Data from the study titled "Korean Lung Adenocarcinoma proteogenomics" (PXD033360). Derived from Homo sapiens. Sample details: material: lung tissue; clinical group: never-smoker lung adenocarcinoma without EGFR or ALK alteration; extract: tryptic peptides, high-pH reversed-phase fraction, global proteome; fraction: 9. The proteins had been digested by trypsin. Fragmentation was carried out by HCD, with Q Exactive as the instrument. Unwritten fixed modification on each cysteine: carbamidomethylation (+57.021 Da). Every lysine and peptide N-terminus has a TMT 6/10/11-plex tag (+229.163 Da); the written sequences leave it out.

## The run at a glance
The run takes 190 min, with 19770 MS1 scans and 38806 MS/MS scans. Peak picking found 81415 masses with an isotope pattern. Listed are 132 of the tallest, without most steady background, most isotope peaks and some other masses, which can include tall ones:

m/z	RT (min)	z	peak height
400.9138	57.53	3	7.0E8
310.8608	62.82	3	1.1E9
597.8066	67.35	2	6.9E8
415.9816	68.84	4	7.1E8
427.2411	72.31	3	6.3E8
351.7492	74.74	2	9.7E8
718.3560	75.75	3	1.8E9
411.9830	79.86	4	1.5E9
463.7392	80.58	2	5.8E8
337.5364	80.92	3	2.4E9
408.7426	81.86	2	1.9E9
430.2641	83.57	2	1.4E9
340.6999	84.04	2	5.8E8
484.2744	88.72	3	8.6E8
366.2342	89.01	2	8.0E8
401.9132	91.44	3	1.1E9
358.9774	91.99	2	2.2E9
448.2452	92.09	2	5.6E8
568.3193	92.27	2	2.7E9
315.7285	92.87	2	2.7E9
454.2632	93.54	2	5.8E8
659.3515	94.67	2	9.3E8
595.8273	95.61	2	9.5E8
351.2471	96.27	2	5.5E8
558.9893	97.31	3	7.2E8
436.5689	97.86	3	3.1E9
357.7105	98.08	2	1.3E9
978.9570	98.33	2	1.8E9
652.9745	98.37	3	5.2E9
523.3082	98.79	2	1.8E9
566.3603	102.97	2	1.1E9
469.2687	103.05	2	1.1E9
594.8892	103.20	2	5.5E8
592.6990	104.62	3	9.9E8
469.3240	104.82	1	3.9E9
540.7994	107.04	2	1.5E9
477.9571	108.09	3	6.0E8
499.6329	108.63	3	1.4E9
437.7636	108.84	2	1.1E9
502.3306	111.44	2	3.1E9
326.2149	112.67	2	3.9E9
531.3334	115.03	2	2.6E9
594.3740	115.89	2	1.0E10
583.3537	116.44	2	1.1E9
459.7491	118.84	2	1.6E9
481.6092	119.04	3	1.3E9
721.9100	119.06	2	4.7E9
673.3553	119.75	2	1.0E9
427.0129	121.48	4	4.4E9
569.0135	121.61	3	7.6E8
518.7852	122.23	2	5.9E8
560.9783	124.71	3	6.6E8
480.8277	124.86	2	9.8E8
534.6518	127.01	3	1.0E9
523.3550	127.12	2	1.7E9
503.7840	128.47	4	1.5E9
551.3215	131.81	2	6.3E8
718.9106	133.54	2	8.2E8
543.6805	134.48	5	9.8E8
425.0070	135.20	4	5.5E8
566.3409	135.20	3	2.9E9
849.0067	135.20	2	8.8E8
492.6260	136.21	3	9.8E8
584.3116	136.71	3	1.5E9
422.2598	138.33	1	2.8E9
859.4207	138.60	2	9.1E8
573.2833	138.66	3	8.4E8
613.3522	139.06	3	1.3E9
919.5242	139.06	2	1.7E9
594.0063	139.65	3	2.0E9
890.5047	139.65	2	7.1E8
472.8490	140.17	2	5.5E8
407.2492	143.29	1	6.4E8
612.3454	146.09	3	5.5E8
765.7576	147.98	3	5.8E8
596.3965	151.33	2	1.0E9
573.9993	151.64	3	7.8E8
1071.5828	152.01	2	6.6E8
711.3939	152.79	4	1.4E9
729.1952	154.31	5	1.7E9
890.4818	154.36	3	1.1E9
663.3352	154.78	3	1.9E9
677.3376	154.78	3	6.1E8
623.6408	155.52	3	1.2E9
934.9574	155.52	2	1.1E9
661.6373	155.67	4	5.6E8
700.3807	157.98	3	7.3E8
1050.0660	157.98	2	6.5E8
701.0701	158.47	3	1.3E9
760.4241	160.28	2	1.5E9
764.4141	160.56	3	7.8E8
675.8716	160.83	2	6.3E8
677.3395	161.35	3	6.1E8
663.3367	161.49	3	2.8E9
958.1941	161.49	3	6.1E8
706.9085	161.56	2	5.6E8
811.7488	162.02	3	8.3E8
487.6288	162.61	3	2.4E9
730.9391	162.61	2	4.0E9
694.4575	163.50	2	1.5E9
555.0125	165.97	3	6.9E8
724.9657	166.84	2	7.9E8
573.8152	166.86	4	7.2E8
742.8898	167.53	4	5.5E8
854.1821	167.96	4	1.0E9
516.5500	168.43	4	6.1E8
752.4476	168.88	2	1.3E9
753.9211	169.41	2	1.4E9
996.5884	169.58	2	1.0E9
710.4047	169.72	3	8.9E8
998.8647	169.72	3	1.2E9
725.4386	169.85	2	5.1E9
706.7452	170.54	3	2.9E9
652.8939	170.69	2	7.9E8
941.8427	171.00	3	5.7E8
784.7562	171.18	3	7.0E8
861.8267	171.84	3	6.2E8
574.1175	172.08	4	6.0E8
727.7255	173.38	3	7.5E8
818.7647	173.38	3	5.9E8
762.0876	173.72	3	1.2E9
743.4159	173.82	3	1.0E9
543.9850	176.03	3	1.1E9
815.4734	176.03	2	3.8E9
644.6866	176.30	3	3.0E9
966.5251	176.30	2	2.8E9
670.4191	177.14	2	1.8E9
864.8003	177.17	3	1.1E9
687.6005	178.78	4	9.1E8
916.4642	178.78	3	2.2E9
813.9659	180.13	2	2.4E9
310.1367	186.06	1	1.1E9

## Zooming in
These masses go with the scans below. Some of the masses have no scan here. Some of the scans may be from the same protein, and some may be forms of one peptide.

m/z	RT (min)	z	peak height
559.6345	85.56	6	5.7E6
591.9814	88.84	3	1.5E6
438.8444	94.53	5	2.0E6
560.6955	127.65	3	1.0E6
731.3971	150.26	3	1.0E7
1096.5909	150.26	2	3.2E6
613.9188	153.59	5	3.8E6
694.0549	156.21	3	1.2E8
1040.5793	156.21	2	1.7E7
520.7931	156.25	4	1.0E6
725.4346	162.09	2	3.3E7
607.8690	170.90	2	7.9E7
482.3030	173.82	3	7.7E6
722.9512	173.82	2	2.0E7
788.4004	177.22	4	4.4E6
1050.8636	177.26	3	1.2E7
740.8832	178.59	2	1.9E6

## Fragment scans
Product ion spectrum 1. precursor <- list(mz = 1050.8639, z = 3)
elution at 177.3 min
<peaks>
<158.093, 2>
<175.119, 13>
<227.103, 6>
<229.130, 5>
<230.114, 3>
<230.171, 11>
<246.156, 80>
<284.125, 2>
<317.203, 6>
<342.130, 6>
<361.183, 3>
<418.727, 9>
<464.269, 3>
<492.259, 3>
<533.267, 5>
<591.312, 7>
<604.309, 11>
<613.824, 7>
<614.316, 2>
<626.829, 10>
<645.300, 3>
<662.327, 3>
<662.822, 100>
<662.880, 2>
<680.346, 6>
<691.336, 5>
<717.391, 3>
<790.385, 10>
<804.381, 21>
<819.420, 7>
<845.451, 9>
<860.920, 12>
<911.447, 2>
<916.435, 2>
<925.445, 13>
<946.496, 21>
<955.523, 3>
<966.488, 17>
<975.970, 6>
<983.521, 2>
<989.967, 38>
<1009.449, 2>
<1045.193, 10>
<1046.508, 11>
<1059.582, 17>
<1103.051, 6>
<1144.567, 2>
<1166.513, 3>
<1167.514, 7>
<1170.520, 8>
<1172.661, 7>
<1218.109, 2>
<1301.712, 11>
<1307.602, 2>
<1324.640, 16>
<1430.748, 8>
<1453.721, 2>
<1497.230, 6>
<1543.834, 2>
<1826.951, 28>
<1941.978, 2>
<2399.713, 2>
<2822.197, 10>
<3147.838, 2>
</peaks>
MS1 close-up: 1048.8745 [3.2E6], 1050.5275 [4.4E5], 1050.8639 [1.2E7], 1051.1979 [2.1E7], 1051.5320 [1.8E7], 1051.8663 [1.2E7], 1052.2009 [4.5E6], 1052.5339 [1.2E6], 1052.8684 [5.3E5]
Peptide candidates:
#1 SFSERFPEDGPELEEILTQLATADAR - secure
From: Dipeptidyl peptidase 3 (DPP3, Q9NY33)
Explained peaks:
y1 175.119
y2 246.156
y3 361.183
y5 533.267
y6 604.309
y7 717.391
y8 845.451
y9 946.496
y10 1059.582
y11 1172.661
y12 1301.712
y13 1430.748
y14 1543.834
y17 1826.951
y18 1941.978
b1 317.203
b2 464.269
b4 680.346
b5++ 418.727
b6 983.521
b6++ 492.259
b9 1324.640
b9++ 662.822
b10++ 691.336
b12++ 804.381
b13++ 860.920
b14++ 925.445
b15++ 989.967
b16++ 1046.508
b17++ 1103.051
y1-NH3 158.093
y2-NH3 229.130
b5-NH3 819.420
b6-NH3 966.488
b9-NH3 1307.602
b14-H2O++ 916.435
b18-H2O++ 1144.567
a6 955.523
prec-NH3+++ 1045.193
int. PE 227.103
int. TQ 230.114
int. GPE 284.125
int. PED 342.130
whole tag 230.171

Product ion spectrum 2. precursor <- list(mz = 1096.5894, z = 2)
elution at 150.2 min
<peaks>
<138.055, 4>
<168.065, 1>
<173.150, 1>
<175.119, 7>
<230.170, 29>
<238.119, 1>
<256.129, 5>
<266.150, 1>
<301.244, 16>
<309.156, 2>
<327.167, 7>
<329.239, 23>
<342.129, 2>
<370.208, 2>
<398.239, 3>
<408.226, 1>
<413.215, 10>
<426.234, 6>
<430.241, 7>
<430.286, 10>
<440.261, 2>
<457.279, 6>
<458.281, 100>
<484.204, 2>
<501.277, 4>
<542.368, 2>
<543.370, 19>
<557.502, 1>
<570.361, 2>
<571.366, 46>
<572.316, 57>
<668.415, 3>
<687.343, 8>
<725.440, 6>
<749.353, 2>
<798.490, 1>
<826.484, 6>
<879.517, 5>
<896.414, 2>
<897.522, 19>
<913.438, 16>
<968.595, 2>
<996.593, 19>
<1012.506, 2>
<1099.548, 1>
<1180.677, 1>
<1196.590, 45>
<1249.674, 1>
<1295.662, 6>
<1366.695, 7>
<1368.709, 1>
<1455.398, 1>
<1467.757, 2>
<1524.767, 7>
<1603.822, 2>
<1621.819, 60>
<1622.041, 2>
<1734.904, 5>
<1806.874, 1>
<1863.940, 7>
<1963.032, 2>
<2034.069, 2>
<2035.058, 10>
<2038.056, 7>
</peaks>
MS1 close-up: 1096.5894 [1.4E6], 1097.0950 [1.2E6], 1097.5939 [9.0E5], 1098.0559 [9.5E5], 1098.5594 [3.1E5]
Peptide candidates:
#1 VELPGTAVPSVPEDAAPASR - secure
From: Solute carrier family 12 member 2 (SLC12A2, P55011)
Explained peaks:
y1 175.119
y4 430.241
y5 501.277
y6 572.316
y7 687.343
y9 913.438
y10 1012.506
y11 1099.548
y12 1196.590
y13 1295.662
y14 1366.695
y15 1467.757
y16 1524.767
y17 1621.819
y18 1734.904
y19 1863.940
b1 329.239
b2 458.281
b3 571.366
b4 668.415
b5 725.440
b6 826.484
b7 897.522
b8 996.593
b10 1180.677
y4-NH3 413.215
y9-NH3 896.414
b7-H2O 879.517
a1 301.244
a2 430.286
a3 543.370
a6 798.490
a8 968.595
int. PGT-H2O 238.119
int. PGT 256.129
int. PGTA 327.167
int. PED 342.129
int. PGTAV 426.234
int. PEDAA 484.204
whole tag 230.170

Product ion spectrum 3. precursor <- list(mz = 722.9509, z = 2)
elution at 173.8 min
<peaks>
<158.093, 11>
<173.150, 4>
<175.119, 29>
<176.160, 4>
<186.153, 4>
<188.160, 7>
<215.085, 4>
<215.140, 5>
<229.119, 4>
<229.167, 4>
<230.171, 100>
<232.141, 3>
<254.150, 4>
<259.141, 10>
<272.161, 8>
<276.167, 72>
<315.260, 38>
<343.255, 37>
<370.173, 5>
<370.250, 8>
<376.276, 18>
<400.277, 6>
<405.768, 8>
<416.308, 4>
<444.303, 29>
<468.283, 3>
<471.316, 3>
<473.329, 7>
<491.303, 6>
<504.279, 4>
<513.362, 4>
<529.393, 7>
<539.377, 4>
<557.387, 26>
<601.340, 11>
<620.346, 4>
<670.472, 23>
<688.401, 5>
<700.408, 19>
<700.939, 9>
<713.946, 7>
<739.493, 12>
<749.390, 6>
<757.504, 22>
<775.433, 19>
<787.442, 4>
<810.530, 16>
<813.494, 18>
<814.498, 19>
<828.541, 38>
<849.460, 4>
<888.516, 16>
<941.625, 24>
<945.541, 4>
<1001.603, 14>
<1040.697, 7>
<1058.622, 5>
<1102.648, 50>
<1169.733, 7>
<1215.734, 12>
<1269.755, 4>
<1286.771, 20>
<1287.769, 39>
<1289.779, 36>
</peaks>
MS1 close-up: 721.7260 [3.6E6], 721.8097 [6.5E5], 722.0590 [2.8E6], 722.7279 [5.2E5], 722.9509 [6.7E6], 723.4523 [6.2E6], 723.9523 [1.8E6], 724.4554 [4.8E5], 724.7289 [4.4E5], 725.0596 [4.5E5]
Peptide candidates:
#1 ITLLSALVETR - secure
From: Alpha-1-antichymotrypsin (SERPINA3, P01011)
Explained peaks:
y1 175.119
y2 276.167
y4 504.279
y6 688.401
y7 775.433
y8 888.516
y9 1001.603
y10 1102.648
b1 343.255
b2 444.303
b3 557.387
b4 670.472
b5 757.504
b6 828.541
b7 941.625
b8 1040.697
b9 1169.733
y1-NH3 158.093
y2-NH3 259.141
b3-H2O 539.377
b5-H2O 739.493
b6-H2O 810.530
a1 315.260
a2 416.308
a3 529.393
prec-H2O++ 713.946
int. TL 215.140
int. VE 229.119
int. LSA-H2O 254.150
int. LSA 272.161
whole tag 230.171

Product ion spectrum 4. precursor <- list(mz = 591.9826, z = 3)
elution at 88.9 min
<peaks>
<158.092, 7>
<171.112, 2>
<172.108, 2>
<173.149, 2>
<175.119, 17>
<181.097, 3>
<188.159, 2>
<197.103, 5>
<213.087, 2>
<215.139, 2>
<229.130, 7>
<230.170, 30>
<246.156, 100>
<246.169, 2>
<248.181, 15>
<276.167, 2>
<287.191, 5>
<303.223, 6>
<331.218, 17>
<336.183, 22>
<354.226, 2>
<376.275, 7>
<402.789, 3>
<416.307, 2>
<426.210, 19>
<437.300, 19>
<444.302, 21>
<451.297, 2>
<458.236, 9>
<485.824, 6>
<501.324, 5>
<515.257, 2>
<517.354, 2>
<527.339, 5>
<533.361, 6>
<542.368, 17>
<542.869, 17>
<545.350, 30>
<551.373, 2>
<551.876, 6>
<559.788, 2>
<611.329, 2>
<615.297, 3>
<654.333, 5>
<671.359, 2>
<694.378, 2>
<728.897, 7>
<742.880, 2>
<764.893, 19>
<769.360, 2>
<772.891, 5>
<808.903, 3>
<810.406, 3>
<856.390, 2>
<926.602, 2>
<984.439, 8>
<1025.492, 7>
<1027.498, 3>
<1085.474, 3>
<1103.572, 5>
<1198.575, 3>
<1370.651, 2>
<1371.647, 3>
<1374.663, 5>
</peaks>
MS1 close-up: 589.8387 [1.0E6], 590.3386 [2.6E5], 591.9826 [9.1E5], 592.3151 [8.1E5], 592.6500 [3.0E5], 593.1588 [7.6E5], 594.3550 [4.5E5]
Peptide candidates:
#1 TITPTTGSDGRPDAR - secure
From: Dipeptidyl peptidase 3 (DPP3, Q9NY33)
Explained peaks:
y1 175.119
y2 246.156
y3++ 181.097
y4 458.236
y6 671.359
y6++ 336.183
y12++ 615.297
b1 331.218
b2 444.302
b3 545.350
b9 1103.572
b13++ 764.893
y1-NH3 158.092
y2-NH3 229.130
y6-NH3 654.333
y7-NH3 769.360
y8-NH3 856.390
b3-H2O 527.339
a1 303.223
a2 416.307
a3 517.354
int. PD 213.087
int. IT 215.139
int. DGRP 426.210
whole tag 230.170

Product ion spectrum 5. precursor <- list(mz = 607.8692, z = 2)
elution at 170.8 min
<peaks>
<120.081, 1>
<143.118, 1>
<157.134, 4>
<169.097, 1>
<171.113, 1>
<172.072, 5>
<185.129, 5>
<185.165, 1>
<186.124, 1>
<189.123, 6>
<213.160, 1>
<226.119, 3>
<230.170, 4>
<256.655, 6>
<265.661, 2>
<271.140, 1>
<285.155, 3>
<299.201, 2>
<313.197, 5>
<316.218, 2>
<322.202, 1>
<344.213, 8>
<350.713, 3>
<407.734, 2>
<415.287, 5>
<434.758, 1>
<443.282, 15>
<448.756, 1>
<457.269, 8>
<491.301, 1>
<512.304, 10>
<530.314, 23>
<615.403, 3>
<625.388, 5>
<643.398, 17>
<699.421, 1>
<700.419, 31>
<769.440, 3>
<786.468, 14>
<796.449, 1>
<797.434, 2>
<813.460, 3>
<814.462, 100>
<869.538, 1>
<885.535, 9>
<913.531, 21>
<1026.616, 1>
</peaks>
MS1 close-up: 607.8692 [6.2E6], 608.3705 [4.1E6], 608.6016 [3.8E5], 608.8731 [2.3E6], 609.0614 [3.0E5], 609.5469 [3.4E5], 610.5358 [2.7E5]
Peptide candidates:
#1 NVSLGNVLAV - secure
From: Dipeptidyl peptidase 3 (DPP3, Q9NY33)
Explained peaks:
y2 189.123
b1 344.213
b2 443.282
b3 530.314
b4 643.398
b5 700.419
b6 814.462
b7 913.531
b8 1026.616
y2-H2O 171.113
b3-H2O 512.304
b4-H2O 625.388
b6-H2O 796.449
b6-NH3 797.434
a1 316.218
a2 415.287
a4 615.403
a6 786.468
a7 885.535
int. LA-CO 157.134
int. GN 172.072
int. LA 185.129
int. VL-CO 185.165
int. VL 213.160
int. GNV 271.140
int. LGN 285.155
whole tag 230.170

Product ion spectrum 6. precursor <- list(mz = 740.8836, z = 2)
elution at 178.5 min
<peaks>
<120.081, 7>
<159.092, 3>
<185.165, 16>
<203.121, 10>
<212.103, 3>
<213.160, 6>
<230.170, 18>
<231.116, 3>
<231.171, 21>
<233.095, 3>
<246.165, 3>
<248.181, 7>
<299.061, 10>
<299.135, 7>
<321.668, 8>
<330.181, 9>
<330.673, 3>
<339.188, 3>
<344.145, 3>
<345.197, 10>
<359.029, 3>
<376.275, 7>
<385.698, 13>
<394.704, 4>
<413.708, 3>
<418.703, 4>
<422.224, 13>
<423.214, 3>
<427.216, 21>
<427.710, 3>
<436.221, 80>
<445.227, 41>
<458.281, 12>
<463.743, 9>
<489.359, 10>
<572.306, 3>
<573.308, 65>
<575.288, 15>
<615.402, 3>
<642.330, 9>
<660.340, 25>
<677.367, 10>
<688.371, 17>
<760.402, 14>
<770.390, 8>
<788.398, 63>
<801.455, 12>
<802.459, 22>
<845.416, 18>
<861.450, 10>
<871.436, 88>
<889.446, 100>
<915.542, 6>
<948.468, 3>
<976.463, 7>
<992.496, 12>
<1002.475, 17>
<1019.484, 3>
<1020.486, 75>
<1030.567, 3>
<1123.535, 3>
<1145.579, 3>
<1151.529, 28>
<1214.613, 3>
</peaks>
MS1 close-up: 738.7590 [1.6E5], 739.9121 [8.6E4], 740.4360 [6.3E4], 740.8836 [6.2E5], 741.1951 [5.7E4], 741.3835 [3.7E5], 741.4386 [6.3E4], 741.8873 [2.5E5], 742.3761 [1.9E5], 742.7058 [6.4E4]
Peptide candidates:
#1 DLDSQTMMVLV - secure
From: Alpha-1-antichymotrypsin (SERPINA3, P01011)
Explained peaks:
y2 231.171
b1 345.197
b2 458.281
b3 573.308
b4 660.340
b5 788.398
b6 889.446
b7 1020.486
b8 1151.529
y2-H2O 213.160
b4-H2O 642.330
b5-H2O 770.390
b6-H2O 871.436
b7-H2O 1002.475
a5 760.402
a6 861.450
a7 992.496
a8 1123.535
int. MV-CO 203.121
int. MV 231.116
int. TM 233.095
whole tag 230.170

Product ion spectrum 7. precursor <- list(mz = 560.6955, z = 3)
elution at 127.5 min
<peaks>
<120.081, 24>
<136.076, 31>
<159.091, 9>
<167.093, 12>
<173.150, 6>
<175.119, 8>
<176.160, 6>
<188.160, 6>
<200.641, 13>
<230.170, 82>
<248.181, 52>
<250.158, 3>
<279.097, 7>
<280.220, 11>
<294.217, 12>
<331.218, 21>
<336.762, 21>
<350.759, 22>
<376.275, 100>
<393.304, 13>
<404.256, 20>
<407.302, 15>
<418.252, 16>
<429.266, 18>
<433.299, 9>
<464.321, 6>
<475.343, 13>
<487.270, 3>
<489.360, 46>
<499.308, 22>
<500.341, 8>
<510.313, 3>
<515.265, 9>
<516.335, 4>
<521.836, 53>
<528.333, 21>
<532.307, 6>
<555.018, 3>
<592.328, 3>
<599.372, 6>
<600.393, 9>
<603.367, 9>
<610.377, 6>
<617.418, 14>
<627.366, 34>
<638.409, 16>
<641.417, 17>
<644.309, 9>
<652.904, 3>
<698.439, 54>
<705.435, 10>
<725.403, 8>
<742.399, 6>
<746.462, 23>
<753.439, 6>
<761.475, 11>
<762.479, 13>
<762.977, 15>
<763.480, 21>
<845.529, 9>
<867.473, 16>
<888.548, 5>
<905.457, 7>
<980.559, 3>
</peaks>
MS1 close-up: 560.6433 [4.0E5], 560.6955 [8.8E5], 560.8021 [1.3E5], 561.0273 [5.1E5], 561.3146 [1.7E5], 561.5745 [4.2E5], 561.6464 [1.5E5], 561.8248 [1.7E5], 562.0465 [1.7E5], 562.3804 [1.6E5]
Peptide candidates:
#1 KLINDYVK - secure
From: Alpha-1-antichymotrypsin (SERPINA3, P01011)
Explained peaks:
y1 376.275
y2 475.343
y3 638.409
y4 753.439
y5 867.473
y6 980.559
b1++ 294.217
b2++ 350.759
b3++ 407.302
b4++ 464.321
b5++ 521.836
b6++ 603.367
b7++ 652.904
prec-NH3+++ 555.018
immonium Y 136.076
whole tag 230.170

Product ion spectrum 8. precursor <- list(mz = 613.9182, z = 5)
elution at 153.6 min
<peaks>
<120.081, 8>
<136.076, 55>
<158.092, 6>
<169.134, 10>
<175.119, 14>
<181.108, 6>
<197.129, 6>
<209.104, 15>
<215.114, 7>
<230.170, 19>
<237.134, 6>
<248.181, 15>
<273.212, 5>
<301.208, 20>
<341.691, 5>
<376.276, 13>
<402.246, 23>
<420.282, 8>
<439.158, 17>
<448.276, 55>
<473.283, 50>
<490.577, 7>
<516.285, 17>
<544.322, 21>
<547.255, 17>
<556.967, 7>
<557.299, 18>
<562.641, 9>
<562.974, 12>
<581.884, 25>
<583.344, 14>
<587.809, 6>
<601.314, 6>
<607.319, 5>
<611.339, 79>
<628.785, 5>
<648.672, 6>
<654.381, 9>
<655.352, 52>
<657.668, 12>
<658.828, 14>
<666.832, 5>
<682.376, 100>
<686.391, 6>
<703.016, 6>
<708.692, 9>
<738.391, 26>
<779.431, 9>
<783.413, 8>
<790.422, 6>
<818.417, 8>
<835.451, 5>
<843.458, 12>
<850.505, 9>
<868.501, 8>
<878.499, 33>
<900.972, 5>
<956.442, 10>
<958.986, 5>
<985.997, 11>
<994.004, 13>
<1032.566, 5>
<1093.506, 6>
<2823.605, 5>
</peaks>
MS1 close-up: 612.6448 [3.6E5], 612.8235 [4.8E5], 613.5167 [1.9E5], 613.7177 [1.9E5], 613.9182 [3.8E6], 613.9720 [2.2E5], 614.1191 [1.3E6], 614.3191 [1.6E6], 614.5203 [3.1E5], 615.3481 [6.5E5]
Peptide candidates:
#1 AFYAPVHADDLREGAQYLM[Oxidation]QAAGLGR - probable
From: Solute carrier family 12 member 2 (SLC12A2, P55011)
Explained peaks:
y1 175.119
y4 402.246
y5 473.283
y6 544.322
b1 301.208
b2 448.276
b3 611.339
b4 682.376
b5 779.431
b6 878.499
b9++ 601.314
b10++ 658.828
b16++ 985.997
b16+++ 657.668
y1-NH3 158.092
y2-NH3 215.114
y7-NH3 655.352
y9-CH4SO 868.501
a1 273.212
a2 420.282
a3 583.344
a4 654.381
a6 850.505
int. PV-CO 169.134
int. HA-CO 181.108
int. PV 197.129
int. HA 209.104
int. VH 237.134
int. HADD 439.158
immonium F 120.081
immonium Y 136.076
whole tag 230.170

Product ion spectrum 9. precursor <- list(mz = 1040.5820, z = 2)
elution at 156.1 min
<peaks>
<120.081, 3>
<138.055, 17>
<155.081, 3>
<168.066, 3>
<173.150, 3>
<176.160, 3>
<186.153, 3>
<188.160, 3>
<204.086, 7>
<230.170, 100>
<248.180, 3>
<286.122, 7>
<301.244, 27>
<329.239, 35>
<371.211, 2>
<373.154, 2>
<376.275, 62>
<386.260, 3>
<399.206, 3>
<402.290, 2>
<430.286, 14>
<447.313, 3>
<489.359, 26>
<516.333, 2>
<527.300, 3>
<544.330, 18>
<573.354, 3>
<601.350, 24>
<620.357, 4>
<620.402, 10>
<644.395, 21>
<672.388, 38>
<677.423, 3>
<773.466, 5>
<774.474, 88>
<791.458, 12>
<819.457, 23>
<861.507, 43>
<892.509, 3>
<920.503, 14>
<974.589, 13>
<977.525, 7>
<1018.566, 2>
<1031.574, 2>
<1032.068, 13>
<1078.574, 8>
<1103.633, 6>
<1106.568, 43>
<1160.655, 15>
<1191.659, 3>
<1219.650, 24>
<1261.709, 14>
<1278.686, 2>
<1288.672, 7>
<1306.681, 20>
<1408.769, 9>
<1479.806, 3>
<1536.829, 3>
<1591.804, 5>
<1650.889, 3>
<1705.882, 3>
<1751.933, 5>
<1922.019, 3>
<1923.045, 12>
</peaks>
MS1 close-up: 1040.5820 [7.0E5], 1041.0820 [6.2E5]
Peptide candidates:
#1 VTNGAFTGEISPGMIK - secure
From: Triosephosphate isomerase (TPI1, P60174)
Explained peaks:
y1 376.275
y2 489.359
y3 620.402
y4 677.423
y5 774.474
y6 861.507
y7 974.589
y8 1103.633
y9 1160.655
y10 1261.709
y11 1408.769
y12 1479.806
y13 1536.829
y15 1751.933
b1 329.239
b2 430.286
b3 544.330
b4 601.350
b5 672.388
b6 819.457
b7 920.503
b8 977.525
b9 1106.568
b10 1219.650
b11 1306.681
b14 1591.804
b3-NH3 527.300
b11-H2O 1288.672
a1 301.244
a2 402.290
a3 516.333
a4 573.354
a5 644.395
a6 791.458
a7 892.509
a9 1078.574
a10 1191.659
a11 1278.686
prec-H2O++ 1031.574
prec-NH3++ 1032.068
int. PG 155.081
int. PGM 286.122
int. SPGM 373.154
int. PGMI 399.206
immonium F 120.081
whole tag 230.170

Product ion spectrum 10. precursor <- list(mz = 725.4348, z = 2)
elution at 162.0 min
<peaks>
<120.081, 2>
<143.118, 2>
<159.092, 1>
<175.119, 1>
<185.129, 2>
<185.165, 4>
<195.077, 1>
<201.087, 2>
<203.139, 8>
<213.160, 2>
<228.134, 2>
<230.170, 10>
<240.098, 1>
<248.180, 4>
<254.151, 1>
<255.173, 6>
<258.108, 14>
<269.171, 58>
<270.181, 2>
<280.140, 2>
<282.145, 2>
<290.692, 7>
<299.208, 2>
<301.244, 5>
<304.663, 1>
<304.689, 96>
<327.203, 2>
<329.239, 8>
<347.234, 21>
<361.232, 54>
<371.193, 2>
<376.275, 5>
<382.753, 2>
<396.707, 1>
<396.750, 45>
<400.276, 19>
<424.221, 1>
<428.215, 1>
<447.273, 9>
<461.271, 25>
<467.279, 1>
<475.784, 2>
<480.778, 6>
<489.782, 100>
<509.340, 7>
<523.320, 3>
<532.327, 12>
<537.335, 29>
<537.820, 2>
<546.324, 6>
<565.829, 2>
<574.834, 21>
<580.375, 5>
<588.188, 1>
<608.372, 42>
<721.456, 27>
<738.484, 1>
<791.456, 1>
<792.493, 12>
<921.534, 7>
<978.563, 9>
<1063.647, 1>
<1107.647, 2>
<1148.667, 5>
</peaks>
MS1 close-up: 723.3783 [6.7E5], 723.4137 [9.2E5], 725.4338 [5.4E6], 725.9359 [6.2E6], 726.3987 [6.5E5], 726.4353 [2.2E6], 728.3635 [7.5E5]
Peptide candidates:
#1 VAHALAEGLGVIA - secure
From: Triosephosphate isomerase (TPI1, P60174)
Explained peaks:
y2 203.139
b1 329.239
b2 400.276
b3 537.335
b4 608.372
b5 721.456
b6 792.493
b6++ 396.750
b7 921.534
b7++ 461.271
b8 978.563
b8++ 489.782
b9++ 546.324
b10 1148.667
b10++ 574.834
y2-H2O 185.129
b8-H2O++ 480.778
b10-H2O++ 565.829
a1 301.244
a3 509.340
a4 580.375
int. VI-CO 185.165
int. AE 201.087
int. VI 213.160
int. GLG 228.134
int. AEG-H2O 240.098
int. AEG 258.108
int. LGV 270.181
int. AHA 280.140
int. GLGV 327.203
int. LAEG 371.193
whole tag 230.170

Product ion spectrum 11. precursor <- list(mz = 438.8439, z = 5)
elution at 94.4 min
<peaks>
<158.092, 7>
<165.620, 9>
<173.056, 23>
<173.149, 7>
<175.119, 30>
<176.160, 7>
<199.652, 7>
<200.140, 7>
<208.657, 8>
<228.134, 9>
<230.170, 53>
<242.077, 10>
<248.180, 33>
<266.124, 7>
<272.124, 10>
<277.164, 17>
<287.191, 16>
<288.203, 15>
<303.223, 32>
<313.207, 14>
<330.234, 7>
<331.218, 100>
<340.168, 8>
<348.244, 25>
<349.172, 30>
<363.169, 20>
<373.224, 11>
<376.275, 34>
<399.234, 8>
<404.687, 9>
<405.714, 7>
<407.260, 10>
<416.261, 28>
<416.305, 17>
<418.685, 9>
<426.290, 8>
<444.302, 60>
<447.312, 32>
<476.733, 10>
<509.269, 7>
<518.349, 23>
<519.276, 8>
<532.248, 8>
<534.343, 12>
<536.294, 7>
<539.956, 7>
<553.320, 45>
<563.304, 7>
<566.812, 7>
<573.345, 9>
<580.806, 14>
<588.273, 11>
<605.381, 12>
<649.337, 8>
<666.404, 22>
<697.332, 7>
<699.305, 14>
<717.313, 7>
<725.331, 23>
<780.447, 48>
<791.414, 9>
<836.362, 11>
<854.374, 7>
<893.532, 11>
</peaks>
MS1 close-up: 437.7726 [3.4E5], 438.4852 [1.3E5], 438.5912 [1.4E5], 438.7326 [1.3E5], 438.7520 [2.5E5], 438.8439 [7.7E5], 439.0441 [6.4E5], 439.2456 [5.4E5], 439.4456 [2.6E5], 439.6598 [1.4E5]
Peptide candidates:
#1 TIEGSGRTEHINIHQLR - secure
From: Hematopoietic lineage cell-specific protein (HCLS1, P14317)
Explained peaks:
y1 175.119
y2 288.203
y3 416.261
y4 553.320
y4++ 277.164
y5 666.404
y6 780.447
y7 893.532
y14+++ 539.956
b1 331.218
b2 444.302
b3 573.345
b9++ 580.806
b10++ 649.337
y1-NH3 158.092
y3-NH3 399.234
y4-NH3 536.294
b2-H2O 426.290
a1 303.223
a2 416.305
int. IN-CO 200.140
int. IN 228.134
int. HQ 266.124
whole tag 230.170

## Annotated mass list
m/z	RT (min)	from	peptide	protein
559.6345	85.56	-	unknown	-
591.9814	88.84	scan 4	TITPTTGSDGRPDAR	DPP3
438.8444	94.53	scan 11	TIEGSGRTEHINIHQLR	HCLS1
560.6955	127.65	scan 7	KLINDYVK	SERPINA3
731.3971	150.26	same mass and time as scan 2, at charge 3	VELPGTAVPSVPEDAAPASR	SLC12A2
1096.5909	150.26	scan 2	VELPGTAVPSVPEDAAPASR	SLC12A2
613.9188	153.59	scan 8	AFYAPVHADDLREGAQYLM[Oxidation]QAAGLGR	SLC12A2
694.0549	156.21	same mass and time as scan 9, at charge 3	VTNGAFTGEISPGMIK	TPI1
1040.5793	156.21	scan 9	VTNGAFTGEISPGMIK	TPI1
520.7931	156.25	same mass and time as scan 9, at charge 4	VTNGAFTGEISPGMIK	TPI1
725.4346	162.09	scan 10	VAHALAEGLGVIA	TPI1
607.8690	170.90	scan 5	NVSLGNVLAV	DPP3
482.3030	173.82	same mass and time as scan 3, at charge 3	ITLLSALVETR	SERPINA3
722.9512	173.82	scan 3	ITLLSALVETR	SERPINA3
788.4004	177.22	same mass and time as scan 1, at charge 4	SFSERFPEDGPELEEILTQLATADAR	DPP3
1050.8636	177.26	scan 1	SFSERFPEDGPELEEILTQLATADAR	DPP3
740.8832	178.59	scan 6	DLDSQTMMVLV	SERPINA3

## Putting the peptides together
- Scans 1, 4 and 5: 3 peptides of Dipeptidyl peptidase 3 (DPP3, Q9NY33). These scans cover residues 406-415, 588-602 and 699-724 of its 737 residues.
- Scans 2 and 8: 2 peptides of Solute carrier family 12 member 2 (SLC12A2, P55011). These scans cover residues 32-51 and 853-878 of its 1212 residues.
- Scans 3, 6 and 7: 3 peptides of Alpha-1-antichymotrypsin (SERPINA3, P01011). These scans cover residues 178-185, 198-208 and 380-390 of its 423 residues.
- Scans 9 and 10: 2 peptides of Triosephosphate isomerase (TPI1, P60174). These scans cover residues 70-85 and 114-126 of its 249 residues.